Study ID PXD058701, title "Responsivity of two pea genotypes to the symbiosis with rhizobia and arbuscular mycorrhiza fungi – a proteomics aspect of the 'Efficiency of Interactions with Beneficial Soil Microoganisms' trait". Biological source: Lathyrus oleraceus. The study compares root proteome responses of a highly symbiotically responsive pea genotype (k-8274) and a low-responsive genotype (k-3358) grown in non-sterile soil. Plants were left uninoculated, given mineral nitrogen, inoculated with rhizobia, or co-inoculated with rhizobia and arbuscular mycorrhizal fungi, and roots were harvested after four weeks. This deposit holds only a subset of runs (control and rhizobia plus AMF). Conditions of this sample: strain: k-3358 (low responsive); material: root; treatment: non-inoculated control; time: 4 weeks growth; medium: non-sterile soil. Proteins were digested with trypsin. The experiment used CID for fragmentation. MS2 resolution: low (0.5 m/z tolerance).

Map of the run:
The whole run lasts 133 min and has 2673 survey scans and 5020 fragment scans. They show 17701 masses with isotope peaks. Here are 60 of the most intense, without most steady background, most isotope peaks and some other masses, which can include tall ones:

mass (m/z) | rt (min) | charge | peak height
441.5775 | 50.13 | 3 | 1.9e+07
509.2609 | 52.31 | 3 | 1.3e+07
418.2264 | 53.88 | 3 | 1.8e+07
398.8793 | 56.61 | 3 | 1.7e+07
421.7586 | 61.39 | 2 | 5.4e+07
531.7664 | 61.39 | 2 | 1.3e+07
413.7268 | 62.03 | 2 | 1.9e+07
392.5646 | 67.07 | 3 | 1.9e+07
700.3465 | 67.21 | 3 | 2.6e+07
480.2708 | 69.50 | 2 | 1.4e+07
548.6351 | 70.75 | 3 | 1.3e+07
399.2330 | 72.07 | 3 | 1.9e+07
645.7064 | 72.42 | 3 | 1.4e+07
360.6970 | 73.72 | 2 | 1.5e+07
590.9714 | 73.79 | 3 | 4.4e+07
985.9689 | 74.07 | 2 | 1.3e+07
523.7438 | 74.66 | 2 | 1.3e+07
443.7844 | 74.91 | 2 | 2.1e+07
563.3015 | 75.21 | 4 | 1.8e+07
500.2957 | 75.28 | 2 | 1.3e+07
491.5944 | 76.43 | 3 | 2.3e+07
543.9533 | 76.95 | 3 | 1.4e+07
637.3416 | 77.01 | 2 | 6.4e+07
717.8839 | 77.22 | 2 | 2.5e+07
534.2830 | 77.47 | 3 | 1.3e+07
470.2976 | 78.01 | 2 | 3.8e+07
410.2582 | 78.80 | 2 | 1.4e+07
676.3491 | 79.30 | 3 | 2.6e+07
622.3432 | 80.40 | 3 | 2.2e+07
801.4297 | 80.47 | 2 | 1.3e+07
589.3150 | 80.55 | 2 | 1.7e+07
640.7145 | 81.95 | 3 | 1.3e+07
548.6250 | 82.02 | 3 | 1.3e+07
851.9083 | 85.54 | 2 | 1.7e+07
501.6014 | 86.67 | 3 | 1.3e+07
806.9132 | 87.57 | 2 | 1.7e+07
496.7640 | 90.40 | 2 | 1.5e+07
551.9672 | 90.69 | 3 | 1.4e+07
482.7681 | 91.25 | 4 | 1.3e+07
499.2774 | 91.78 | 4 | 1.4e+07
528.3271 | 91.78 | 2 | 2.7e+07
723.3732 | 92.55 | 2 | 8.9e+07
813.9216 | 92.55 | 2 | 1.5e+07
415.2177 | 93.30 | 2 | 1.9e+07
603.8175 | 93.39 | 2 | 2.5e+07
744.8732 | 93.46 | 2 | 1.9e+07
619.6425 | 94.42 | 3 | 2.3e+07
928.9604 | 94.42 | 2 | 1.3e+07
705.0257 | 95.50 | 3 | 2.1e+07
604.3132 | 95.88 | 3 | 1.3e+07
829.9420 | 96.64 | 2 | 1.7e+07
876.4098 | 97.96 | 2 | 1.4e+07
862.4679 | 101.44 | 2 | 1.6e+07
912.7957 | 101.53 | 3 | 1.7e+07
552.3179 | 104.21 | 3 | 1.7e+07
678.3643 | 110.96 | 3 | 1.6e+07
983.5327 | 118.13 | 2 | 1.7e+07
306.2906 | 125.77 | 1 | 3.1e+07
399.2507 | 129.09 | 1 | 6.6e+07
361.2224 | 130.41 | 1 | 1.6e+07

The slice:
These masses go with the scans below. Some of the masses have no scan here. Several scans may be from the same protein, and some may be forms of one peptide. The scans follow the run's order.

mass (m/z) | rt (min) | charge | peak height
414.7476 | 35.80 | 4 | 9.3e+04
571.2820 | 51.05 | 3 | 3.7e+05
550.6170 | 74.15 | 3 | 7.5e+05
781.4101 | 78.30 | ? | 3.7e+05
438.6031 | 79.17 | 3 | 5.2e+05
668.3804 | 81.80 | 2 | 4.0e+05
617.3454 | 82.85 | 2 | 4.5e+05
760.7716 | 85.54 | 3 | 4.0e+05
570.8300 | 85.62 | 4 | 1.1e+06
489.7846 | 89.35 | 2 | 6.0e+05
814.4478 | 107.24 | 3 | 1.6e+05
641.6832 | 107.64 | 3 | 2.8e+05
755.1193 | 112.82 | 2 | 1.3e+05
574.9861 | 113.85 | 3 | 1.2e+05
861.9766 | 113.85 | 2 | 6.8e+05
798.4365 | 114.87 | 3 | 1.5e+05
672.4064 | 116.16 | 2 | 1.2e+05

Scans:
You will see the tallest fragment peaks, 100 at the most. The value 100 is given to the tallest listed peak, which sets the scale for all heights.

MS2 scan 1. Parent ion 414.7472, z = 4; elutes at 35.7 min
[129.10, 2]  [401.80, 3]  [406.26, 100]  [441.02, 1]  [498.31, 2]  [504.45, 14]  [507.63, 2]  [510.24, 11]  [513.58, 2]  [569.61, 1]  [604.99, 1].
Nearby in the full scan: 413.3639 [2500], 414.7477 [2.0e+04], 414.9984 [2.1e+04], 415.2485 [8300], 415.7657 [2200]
Sequence: unassigned

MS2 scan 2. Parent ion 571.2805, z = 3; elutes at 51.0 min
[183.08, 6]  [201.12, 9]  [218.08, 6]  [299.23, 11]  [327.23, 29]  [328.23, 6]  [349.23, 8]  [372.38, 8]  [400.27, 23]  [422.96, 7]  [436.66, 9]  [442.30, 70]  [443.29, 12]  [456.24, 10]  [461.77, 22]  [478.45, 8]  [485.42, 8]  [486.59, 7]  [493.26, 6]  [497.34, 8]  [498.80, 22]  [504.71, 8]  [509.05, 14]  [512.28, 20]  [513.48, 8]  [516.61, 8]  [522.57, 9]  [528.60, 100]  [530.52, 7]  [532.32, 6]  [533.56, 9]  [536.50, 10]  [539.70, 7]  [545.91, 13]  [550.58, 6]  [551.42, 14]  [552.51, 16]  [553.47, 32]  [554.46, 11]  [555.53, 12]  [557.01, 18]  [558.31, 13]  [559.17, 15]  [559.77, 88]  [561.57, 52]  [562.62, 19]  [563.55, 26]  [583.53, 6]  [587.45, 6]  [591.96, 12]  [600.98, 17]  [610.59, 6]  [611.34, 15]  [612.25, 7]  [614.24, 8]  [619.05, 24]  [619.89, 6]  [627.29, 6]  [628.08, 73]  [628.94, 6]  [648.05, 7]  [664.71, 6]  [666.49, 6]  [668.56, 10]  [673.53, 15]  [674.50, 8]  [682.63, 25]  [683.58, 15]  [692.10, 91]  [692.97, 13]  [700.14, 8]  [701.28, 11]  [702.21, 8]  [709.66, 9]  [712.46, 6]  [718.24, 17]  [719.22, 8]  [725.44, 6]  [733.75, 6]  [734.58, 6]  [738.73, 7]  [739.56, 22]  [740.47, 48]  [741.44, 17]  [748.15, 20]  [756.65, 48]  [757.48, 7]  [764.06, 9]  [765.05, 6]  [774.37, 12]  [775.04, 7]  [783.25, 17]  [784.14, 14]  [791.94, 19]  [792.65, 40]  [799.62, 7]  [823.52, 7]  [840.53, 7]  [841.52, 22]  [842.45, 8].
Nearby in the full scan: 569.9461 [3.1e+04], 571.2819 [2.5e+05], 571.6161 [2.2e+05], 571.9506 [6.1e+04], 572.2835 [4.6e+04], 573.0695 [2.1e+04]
Sequence: (+42.01)-SAEKERETQVYMAK
Chance of being right: 0.99
Other candidates: nothing close
Protein: Growth-regulating factor 12 (KIW84_023781, A0A9D4YDV1)
Annotation: y2 at 218.08, y3 at 349.23, y4 at 512.28, y5 at 611.34, y7 at 840.53, y8 2+ at 485.42, y9 2+ at 563.55, y10 2+ at 628.08, y11 2+ at 692.10, y12 2+ at 756.65, y13 2+ at 791.94, y13 3+ at 528.60, b2 at 201.12, b6 2+ at 372.38, b7 2+ at 436.66, b9 2+ at 551.42, b10 2+ at 600.98, b2-H2O at 183.08, b6-H2O at 725.44, y4 isotope at 513.48, y5 isotope at 612.25

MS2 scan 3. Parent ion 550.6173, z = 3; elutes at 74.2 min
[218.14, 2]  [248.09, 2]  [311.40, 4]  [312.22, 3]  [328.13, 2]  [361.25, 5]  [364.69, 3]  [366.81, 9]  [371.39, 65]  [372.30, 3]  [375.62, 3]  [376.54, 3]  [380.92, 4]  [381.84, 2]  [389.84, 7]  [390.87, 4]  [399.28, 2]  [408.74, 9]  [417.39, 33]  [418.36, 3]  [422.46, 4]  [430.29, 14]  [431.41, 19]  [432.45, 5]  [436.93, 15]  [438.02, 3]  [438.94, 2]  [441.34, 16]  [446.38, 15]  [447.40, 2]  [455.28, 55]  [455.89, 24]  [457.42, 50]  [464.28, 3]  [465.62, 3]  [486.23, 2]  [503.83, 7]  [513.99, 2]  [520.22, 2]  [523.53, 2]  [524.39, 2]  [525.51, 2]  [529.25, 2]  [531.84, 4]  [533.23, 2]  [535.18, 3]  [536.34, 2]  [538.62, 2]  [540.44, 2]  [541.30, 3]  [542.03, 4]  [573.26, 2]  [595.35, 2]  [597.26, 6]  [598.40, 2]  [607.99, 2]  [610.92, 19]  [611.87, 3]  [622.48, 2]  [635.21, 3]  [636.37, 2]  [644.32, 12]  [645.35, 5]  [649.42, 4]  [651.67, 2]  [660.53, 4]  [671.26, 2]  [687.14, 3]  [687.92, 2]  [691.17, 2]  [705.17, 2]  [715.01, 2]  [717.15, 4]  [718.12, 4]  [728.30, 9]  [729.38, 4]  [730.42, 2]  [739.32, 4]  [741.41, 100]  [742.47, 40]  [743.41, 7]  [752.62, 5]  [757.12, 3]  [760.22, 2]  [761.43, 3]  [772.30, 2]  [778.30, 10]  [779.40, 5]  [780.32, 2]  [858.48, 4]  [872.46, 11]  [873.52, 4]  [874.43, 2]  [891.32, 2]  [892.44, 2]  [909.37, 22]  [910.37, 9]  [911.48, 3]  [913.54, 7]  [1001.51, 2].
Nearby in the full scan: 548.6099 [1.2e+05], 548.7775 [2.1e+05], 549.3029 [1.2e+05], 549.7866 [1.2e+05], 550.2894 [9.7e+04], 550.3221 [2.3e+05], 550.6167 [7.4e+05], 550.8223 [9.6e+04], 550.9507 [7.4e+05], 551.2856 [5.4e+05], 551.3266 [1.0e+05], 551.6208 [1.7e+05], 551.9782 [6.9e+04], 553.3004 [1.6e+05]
Sequence: HKYGYEMPVDVLAK
Chance of being right: 0.99
Other candidates: nothing close
Protein: Proteasome subunit alpha type (KIW84_013565, A0A9D5BKT1)
Annotation: y4 at 430.29, y6 at 644.32, y7 at 741.41, y7 2+ at 371.39, y8 at 872.46, y8 2+ at 436.93, b5 at 649.42, b6 at 778.30, b7 at 909.37, b7 2+ at 455.28, b8 2+ at 503.83, b10 2+ at 610.92, b7-H2O at 891.32, b7-H2O 2+ at 446.38, y6 isotope at 645.35, y7 isotope at 742.47, b6 isotope at 779.40, y8 isotope at 873.52, b7 isotope at 910.37

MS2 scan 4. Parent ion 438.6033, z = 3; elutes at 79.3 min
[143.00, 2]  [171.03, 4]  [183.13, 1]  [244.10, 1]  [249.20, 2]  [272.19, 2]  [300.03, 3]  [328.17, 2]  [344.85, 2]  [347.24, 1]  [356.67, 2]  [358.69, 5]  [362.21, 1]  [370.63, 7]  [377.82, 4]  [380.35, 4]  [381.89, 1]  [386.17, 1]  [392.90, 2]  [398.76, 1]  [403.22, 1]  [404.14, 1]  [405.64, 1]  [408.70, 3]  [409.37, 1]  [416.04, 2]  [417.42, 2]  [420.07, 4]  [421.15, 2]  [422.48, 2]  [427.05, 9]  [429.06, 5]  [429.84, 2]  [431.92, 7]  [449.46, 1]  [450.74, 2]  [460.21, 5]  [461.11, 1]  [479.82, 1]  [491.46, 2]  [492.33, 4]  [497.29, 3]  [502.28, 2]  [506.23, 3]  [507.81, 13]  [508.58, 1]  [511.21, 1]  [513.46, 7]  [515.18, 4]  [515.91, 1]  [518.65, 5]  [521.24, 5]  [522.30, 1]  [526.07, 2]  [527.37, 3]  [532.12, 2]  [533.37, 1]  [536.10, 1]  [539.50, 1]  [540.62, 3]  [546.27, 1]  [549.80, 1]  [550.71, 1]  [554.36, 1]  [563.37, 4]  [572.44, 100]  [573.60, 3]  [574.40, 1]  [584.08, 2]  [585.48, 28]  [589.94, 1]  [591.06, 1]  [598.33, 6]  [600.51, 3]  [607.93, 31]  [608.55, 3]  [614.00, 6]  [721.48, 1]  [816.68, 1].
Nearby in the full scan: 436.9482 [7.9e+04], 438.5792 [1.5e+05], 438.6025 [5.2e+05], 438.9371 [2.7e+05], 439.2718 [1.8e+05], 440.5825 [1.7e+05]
Sequence: VAEFLRPGIALK
Chance of being right: 0.99
Other candidates: nothing close
Protein: Villin-2 (KIW84_032499, A0A9D4XV13)
Annotation: y6 at 598.33, y7 2+ at 377.82, y9 2+ at 507.81, y10 2+ at 572.44, y11 2+ at 607.93, b2 at 171.03, b6 2+ at 358.69, b9 2+ at 492.33, a3 at 272.19

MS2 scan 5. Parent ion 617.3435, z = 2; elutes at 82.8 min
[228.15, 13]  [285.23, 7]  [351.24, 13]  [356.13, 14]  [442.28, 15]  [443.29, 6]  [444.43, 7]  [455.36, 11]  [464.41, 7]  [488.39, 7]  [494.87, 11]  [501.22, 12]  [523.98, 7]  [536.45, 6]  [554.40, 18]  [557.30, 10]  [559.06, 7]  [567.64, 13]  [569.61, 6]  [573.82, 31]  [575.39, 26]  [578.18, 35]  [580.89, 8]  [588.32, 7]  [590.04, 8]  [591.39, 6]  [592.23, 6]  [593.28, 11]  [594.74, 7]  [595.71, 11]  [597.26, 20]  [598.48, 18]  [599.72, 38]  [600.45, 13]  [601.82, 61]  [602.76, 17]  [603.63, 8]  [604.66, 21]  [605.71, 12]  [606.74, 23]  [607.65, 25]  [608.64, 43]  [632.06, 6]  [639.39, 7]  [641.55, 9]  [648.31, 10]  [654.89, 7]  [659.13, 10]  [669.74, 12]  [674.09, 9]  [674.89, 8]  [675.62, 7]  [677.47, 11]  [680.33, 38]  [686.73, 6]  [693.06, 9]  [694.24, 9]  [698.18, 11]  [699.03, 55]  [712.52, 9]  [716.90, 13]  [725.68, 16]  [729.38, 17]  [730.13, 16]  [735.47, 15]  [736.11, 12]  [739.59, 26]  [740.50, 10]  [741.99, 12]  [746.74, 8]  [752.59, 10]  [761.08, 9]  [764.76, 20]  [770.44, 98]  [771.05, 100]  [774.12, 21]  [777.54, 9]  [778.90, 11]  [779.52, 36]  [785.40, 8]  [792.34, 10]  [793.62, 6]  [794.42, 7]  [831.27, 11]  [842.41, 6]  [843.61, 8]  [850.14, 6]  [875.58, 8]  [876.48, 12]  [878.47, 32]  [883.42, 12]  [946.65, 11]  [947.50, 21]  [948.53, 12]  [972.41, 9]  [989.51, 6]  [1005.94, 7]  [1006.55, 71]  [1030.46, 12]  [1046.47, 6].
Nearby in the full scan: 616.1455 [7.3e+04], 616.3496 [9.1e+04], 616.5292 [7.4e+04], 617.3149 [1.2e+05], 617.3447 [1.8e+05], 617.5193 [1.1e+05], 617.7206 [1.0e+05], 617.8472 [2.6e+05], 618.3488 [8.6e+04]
Sequence: VQQVVSEIFGK
Chance of being right: 0.99
Other candidates: nothing close
Protein: Heat shock 70 kDa protein, mitochondrial (HSP1, P37900)
Annotation: y3 at 351.24, y4 at 464.41, y5 at 593.28, y6 at 680.33, y7 at 779.52, y8 at 878.47, y9 at 1006.55, b2 at 228.15, b3 at 356.13, b4 at 455.36, b5 at 554.40, b7 at 770.44, b8 at 883.42, y9-NH3 at 989.51, b5-H2O at 536.45, precursor-H2O 2+ at 608.64

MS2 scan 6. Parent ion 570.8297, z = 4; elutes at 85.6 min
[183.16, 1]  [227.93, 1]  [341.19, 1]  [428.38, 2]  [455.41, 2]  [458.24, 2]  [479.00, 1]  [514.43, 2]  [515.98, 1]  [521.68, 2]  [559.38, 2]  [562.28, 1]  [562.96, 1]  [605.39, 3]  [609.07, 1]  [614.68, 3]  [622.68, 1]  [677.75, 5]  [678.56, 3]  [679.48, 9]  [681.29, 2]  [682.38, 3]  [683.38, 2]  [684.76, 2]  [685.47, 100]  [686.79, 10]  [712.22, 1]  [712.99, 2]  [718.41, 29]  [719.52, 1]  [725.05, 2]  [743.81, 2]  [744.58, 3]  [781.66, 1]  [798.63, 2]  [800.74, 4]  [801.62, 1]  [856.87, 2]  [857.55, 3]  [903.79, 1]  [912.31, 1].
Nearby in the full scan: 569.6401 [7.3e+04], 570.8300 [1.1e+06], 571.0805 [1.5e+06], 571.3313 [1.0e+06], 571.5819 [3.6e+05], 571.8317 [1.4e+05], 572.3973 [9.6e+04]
Sequence: KVPDKLLDQTSVTHLFPITK
Chance of being right: 0.99
Other candidates: nothing close
Protein: Proteasome subunit alpha type (KIW84_013565, A0A9D5BKT1)
Annotation: y4 at 458.24, y5 at 605.39, y6 at 718.41, y12 2+ at 686.79, y13 2+ at 743.81, y14 2+ at 800.74, y16 3+ at 614.68, y18 3+ at 685.47, b6 at 681.29, b8 2+ at 455.41, y18-NH3 3+ or y18-H2O 3+ at 679.48, y6 isotope at 719.52

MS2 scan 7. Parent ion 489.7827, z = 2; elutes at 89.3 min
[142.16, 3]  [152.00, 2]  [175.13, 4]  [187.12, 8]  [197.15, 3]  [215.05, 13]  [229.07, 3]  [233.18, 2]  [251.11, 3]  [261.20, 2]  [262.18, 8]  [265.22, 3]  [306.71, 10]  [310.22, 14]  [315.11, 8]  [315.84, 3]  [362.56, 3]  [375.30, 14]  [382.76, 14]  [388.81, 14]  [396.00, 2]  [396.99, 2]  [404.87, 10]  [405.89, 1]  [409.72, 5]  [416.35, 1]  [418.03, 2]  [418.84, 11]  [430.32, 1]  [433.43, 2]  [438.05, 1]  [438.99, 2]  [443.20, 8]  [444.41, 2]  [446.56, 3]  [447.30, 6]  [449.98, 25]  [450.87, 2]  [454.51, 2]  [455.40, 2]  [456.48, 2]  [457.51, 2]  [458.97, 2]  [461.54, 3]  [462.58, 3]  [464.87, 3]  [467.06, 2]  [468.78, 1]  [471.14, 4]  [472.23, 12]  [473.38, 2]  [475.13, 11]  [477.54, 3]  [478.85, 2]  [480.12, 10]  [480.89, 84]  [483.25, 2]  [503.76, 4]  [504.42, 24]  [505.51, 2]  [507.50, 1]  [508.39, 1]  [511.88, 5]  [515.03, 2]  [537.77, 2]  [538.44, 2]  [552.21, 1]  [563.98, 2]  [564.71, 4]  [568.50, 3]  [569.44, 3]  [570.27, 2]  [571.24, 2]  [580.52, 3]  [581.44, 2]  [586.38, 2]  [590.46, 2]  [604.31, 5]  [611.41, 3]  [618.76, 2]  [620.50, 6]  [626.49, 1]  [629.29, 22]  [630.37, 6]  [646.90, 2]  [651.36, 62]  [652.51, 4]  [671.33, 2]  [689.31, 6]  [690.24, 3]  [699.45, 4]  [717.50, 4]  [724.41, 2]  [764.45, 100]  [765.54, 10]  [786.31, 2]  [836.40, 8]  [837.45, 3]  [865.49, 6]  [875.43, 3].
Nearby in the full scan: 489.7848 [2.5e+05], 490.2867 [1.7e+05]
Sequence: LTLFEISR
Chance of being right: 0.99
Other candidates: nothing close
Protein: Pyrophosphate--fructose 6-phosphate 1-phosphotransferase subunit alpha (PFP-ALPHA, A0A9D4WAF6)
Annotation: y1 at 175.13, y2 at 262.18, y3 at 375.30, y4 at 504.42, y5 at 651.36, y6 at 764.45, y6 2+ at 382.76, y7 at 865.49, b2 at 215.05, b4 at 475.13, b5 at 604.31, b6 at 717.50, b2-H2O at 197.15, b3-H2O at 310.22, b5-H2O at 586.38, b6-H2O at 699.45, a2 at 187.12, precursor-H2O 2+ at 480.89, y4 isotope at 505.51, y5 isotope at 652.51, y6 isotope at 765.54

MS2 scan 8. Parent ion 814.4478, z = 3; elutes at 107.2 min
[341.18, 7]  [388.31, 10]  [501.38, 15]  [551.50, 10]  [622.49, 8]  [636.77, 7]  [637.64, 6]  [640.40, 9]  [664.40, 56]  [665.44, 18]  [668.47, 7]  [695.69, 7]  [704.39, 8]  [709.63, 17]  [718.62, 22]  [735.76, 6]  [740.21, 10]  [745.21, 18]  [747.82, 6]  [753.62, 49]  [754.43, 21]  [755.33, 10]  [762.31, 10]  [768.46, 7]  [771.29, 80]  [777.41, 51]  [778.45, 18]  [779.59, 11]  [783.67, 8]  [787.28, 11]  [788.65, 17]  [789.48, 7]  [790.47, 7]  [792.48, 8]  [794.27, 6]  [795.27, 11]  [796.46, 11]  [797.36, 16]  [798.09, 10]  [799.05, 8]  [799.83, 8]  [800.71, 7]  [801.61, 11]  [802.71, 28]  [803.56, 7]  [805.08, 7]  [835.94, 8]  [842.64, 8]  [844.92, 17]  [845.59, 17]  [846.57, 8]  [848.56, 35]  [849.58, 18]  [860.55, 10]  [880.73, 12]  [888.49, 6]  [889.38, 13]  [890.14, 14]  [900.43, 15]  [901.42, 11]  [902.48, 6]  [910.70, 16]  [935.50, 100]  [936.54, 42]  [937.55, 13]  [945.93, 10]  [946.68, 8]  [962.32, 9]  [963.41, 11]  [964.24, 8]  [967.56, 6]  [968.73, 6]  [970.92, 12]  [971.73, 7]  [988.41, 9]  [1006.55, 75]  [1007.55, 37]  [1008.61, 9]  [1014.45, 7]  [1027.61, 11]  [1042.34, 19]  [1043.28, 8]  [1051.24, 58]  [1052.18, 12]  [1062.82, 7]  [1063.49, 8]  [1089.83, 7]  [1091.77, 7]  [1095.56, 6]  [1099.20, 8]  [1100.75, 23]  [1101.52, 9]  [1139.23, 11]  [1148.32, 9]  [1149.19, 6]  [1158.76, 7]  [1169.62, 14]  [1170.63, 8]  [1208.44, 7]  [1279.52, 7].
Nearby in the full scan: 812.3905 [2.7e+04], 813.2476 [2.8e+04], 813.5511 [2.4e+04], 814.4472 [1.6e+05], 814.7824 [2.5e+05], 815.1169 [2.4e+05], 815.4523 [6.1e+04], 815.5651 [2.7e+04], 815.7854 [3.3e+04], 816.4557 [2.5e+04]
Sequence: IKVPIAMFGGSGNYASALYIAAVK
Chance of being right: 0.99
Other candidates: nothing close
Protein: ATP synthase subunit O, mitochondrial (KIW84_055786, A0A9D5AKD5)
Annotation: y4 at 388.31, y5 at 501.38, y6 at 664.40, y7 at 777.41, y8 at 848.56, y9 at 935.50, y10 at 1006.55, y11 at 1169.62, y16 2+ at 771.29, y17 2+ at 844.92, y18 2+ at 910.70, y19 2+ at 945.93, y21 2+ at 1051.24, y22 2+ at 1100.75, b3 at 341.18, b6 at 622.49, b8 at 900.43, b10 at 1014.45, b12 at 1158.76, b13 2+ at 636.77, b14 2+ at 718.62, b16 2+ at 797.36, b18 2+ at 889.38, b19 2+ at 970.92, b20 2+ at 1027.61, b23 2+ at 1148.32, b23-H2O 2+ at 1139.23, b11 2+ or b5 at 551.50, b15 2+ or b7 at 753.62, y6 isotope at 665.44, y7 isotope at 778.45, y8 isotope at 849.58, b8 isotope at 901.42, y9 isotope at 936.54, y10 isotope at 1007.55, y11 isotope at 1170.63

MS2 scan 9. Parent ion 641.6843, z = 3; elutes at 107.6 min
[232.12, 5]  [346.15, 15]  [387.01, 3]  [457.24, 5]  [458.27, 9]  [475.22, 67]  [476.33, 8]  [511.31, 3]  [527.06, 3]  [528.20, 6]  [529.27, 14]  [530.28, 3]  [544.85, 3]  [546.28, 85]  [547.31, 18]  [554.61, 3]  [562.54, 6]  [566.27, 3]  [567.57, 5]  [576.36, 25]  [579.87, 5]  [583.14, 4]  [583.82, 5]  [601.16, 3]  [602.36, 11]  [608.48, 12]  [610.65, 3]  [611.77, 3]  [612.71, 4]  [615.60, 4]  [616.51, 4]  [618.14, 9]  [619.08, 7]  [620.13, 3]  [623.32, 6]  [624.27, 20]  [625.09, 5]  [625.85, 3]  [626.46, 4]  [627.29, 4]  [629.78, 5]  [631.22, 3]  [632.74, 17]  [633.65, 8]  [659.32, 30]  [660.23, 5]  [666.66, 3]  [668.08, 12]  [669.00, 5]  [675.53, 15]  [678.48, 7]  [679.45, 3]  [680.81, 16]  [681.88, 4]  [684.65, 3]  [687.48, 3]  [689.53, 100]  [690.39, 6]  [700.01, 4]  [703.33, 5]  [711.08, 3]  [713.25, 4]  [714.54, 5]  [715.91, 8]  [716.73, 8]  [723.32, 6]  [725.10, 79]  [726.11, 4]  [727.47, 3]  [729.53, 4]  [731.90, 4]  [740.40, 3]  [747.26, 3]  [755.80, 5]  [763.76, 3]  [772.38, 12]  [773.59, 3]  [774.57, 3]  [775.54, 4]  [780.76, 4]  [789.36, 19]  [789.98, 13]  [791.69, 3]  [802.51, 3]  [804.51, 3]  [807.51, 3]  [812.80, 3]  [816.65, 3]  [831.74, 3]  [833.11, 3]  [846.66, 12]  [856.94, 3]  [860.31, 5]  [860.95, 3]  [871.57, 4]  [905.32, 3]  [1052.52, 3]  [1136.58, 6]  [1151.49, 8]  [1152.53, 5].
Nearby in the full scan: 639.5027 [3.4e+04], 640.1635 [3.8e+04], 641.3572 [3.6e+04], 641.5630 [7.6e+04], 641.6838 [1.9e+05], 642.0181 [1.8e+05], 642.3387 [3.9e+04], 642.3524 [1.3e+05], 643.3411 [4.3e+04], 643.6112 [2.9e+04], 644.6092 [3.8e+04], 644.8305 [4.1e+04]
Sequence: FSDVTKNFLVLLAENGR
Chance of being right: 0.99
Other candidates: nothing close
Protein: ATP synthase subunit O, mitochondrial (KIW84_055786, A0A9D5AKD5)
Annotation: y2 at 232.12, y3 at 346.15, y4 at 475.22, y5 at 546.28, y6 at 659.32, y7 at 772.38, y8 at 871.57, y10 2+ at 566.27, b9 at 1052.52, b10 at 1151.49, b10 2+ at 576.36, b11 2+ at 632.74, b12 2+ at 689.53, b13 2+ at 725.10, b14 2+ at 789.36, b15 2+ at 846.66, y4-H2O at 457.24, y5-H2O at 528.20, y5-NH3 at 529.27, b13-H2O 2+ at 715.91, b11-NH3 2+ or b11-H2O 2+ at 624.27, b12-NH3 2+ or b12-H2O 2+ at 680.81, y4 isotope at 476.33, y5-NH3 isotope at 530.28, y5 isotope at 547.31, b10 isotope at 1152.53

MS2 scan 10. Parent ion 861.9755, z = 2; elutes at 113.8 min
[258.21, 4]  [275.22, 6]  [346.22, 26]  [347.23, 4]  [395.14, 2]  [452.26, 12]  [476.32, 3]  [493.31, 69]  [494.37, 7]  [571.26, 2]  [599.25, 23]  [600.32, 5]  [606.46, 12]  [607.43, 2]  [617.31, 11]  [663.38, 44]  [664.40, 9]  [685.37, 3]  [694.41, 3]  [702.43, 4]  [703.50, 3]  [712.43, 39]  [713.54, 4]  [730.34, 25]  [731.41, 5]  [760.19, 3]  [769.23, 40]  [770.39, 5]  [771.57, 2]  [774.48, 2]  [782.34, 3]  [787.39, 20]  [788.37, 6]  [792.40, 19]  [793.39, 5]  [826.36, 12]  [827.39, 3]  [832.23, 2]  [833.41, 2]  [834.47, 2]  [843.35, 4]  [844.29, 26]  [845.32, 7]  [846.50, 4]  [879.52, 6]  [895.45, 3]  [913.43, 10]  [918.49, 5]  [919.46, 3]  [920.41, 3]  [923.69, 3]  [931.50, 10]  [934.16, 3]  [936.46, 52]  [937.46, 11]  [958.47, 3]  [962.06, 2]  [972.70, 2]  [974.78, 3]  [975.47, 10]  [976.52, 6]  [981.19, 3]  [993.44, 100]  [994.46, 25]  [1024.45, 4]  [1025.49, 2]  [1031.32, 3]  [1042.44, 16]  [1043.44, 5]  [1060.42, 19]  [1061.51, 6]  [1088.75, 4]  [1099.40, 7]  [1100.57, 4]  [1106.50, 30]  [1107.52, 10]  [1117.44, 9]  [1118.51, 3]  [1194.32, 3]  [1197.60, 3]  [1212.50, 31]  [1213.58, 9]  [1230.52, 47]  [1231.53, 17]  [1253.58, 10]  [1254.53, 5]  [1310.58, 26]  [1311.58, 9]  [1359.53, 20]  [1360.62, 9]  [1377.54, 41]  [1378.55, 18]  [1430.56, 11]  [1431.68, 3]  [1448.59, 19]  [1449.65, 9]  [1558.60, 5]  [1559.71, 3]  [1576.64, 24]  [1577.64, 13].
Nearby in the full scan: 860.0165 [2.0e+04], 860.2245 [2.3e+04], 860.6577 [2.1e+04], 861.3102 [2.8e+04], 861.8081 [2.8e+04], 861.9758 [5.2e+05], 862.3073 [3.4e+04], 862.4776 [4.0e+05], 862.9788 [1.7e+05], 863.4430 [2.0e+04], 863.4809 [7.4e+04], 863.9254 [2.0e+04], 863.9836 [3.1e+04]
Sequence: SVLLGFLGGSEGLFAQK
Chance of being right: 0.99
Other candidates: nothing close
Protein: Pyrophosphate--fructose 6-phosphate 1-phosphotransferase subunit alpha (PFP-ALPHA, A0A9D4WAF6)
Annotation: y2 at 275.22, y3 at 346.22, y4 at 493.31, y5 at 606.46, y6 at 663.38, y7 at 792.40, y8 at 879.52, y9 at 936.46, y10 at 993.44, y11 at 1106.50, y12 at 1253.58, y13 at 1310.58, b6 at 617.31, b7 at 730.34, b8 at 787.39, b9 at 844.29, b10 at 931.50, b11 at 1060.42, b12 at 1117.44, b13 at 1230.52, b14 at 1377.54, b15 at 1448.59, b16 at 1576.64, y2-NH3 at 258.21, y7-H2O at 774.48, y9-H2O at 918.49, y10-H2O at 975.47, b4-H2O at 395.14, b5-H2O at 452.26, b6-H2O at 599.25, b9-H2O at 826.36, b10-H2O at 913.43, b11-H2O at 1042.44, b12-H2O at 1099.40, b13-H2O at 1212.50, b14-H2O at 1359.53, b15-H2O at 1430.56, b16-H2O at 1558.60, a7 at 702.43, y14 2+ or b7-H2O at 712.43, y15 2+ or b8-H2O at 769.23, y4 isotope at 494.37, b6-H2O isotope at 600.32, y5 isotope at 607.43, y6 isotope at 664.40, b7 isotope at 731.41, b8 isotope at 788.37, y7 isotope at 793.39, b9-H2O isotope at 827.39, b9 isotope at 845.32, y9 isotope at 937.46, y10 isotope at 994.46, b11-H2O isotope at 1043.44, b11 isotope at 1061.51, b12-H2O isotope at 1100.57, y11 isotope at 1107.52, b12 isotope at 1118.51, b13-H2O isotope at 1213.58, b13 isotope at 1231.53, y12 isotope at 1254.53, y13 isotope at 1311.58, b14-H2O isotope at 1360.62, b14 isotope at 1378.55, b15-H2O isotope at 1431.68, b15 isotope at 1449.65, b16 isotope at 1577.64

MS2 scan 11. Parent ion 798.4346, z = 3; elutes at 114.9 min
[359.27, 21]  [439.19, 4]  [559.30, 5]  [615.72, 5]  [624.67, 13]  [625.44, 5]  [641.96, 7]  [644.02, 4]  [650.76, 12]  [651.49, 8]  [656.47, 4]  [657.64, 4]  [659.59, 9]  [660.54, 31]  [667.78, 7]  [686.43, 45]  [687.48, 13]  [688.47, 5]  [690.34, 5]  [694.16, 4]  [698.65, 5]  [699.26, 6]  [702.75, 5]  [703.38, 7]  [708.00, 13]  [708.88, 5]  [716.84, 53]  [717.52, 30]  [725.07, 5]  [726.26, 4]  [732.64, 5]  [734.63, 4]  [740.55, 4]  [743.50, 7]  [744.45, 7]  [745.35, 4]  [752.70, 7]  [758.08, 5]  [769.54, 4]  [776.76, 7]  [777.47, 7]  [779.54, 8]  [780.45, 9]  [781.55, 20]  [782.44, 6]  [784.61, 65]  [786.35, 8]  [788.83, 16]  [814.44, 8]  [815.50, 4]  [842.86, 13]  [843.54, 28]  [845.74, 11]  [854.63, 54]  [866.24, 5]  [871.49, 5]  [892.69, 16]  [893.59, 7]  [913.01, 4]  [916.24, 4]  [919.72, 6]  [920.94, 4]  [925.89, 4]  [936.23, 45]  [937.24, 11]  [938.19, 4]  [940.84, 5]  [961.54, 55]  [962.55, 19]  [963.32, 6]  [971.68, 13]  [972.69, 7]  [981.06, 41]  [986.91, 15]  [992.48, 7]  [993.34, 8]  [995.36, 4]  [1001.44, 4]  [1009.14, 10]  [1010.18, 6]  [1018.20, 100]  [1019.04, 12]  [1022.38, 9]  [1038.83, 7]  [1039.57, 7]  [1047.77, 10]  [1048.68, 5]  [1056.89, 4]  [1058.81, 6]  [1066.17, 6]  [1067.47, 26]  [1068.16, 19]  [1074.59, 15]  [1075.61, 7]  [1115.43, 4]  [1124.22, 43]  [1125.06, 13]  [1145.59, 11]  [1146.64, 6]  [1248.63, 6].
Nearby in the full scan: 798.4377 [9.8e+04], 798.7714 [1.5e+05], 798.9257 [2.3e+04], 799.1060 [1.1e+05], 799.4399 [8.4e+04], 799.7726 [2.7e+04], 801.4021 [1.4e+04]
Sequence: LFDGKESPQFVALFQPMVVLK
Chance of being right: 0.99
Other candidates: nothing close
Protein: Villin-2 (KIW84_032499, A0A9D4XV13)
Annotation: y3 at 359.27, y6 at 686.43, y7 at 814.44, y8 at 961.54, y9 at 1074.59, y10 at 1145.59, y17 2+ at 981.06, b6 at 690.34, b7 at 777.47, b11 at 1248.63, b11 2+ at 624.67, b12 2+ at 660.54, b13 2+ at 716.84, b15 2+ at 854.63, b18 2+ at 1018.20, b20 2+ at 1124.22, y15-H2O 2+ at 843.54, b12-H2O 2+ at 651.49, b13-H2O 2+ at 708.00, b14-H2O 2+ at 781.55, b19 2+ or y19 2+ at 1067.47, y6 isotope at 687.48, y7 isotope at 815.50, y8 isotope at 962.55, y9 isotope at 1075.61, y10 isotope at 1146.64

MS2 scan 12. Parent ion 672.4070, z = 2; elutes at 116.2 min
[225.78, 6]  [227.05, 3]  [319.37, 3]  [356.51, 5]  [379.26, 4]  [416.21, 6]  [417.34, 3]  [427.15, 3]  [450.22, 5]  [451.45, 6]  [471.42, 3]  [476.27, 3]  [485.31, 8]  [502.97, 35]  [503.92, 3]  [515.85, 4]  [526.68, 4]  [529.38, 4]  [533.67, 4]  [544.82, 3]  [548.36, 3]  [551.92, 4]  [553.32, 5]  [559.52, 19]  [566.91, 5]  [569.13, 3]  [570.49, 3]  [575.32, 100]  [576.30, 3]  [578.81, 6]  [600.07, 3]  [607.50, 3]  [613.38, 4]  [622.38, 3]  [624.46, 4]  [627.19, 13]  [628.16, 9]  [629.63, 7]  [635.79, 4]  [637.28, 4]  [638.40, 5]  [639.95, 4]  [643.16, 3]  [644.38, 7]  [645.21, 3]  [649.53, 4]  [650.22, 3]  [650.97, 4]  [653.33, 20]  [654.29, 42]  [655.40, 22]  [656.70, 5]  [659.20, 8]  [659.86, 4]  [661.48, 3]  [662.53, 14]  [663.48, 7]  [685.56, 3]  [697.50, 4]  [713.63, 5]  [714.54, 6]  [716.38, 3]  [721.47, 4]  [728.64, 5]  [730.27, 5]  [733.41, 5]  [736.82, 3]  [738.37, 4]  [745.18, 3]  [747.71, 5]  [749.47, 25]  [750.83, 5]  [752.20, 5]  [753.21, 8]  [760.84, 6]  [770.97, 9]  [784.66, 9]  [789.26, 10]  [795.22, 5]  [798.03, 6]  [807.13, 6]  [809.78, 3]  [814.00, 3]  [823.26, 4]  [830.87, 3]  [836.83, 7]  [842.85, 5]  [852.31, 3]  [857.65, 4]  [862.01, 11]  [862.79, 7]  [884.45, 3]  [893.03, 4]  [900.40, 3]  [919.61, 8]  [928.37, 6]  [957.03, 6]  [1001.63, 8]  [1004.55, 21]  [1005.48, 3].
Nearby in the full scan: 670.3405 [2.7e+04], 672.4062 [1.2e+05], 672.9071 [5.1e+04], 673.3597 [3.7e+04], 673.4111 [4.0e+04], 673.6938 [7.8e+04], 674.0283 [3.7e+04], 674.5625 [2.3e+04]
Sequence: unassigned

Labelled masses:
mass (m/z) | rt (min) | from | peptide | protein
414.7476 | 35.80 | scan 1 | not assigned | -
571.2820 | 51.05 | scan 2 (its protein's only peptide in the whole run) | (+42.01)-SAEKERETQVYMAK | Growth-regulating factor 12 (A0A9D4YDV1) (rests on one peptide)
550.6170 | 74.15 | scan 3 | HKYGYEMPVDVLAK | Proteasome subunit alpha type (A0A9D5BKT1)
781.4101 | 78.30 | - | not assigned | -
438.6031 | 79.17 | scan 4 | VAEFLRPGIALK | Villin-2 (A0A9D4XV13)
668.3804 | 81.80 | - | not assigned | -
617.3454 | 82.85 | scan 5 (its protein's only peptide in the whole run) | VQQVVSEIFGK | HSP1 (rests on one peptide)
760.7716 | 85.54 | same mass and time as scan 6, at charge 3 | KVPDKLLDQTSVTHLFPITK | Proteasome subunit alpha type (A0A9D5BKT1)
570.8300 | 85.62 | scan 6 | KVPDKLLDQTSVTHLFPITK | Proteasome subunit alpha type (A0A9D5BKT1)
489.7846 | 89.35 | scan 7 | LTLFEISR | PFP-ALPHA
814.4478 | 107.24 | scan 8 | IKVPIAMFGGSGNYASALYIAAVK | ATP synthase subunit O, mitochondrial (A0A9D5AKD5)
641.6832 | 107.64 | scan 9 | FSDVTKNFLVLLAENGR | ATP synthase subunit O, mitochondrial (A0A9D5AKD5)
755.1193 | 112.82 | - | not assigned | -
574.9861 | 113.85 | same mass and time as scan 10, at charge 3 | SVLLGFLGGSEGLFAQK | PFP-ALPHA
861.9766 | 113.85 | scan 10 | SVLLGFLGGSEGLFAQK | PFP-ALPHA
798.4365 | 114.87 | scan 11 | LFDGKESPQFVALFQPMVVLK | Villin-2 (A0A9D4XV13)
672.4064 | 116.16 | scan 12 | not assigned | -

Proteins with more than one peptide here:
- Scans 3 and 6: 2 peptides of Proteasome subunit alpha type (KIW84_013565, A0A9D5BKT1). These scans cover residues 55-74 and 103-116 of its 246 residues.
- Scans 4 and 11: 2 peptides of Villin-2 (KIW84_032499, A0A9D4XV13). These scans cover residues 475-495 and 579-590 of its 981 residues.
- Scans 7 and 10: 2 peptides of Pyrophosphate--fructose 6-phosphate 1-phosphotransferase subunit alpha (PFP-ALPHA, A0A9D4WAF6). These scans cover residues 119-135 and 296-303 of its 616 residues.
- Scans 8 and 9: 2 peptides of ATP synthase subunit O, mitochondrial (KIW84_055786, A0A9D5AKD5). These scans cover residues 54-77 and 128-144 of its 244 residues.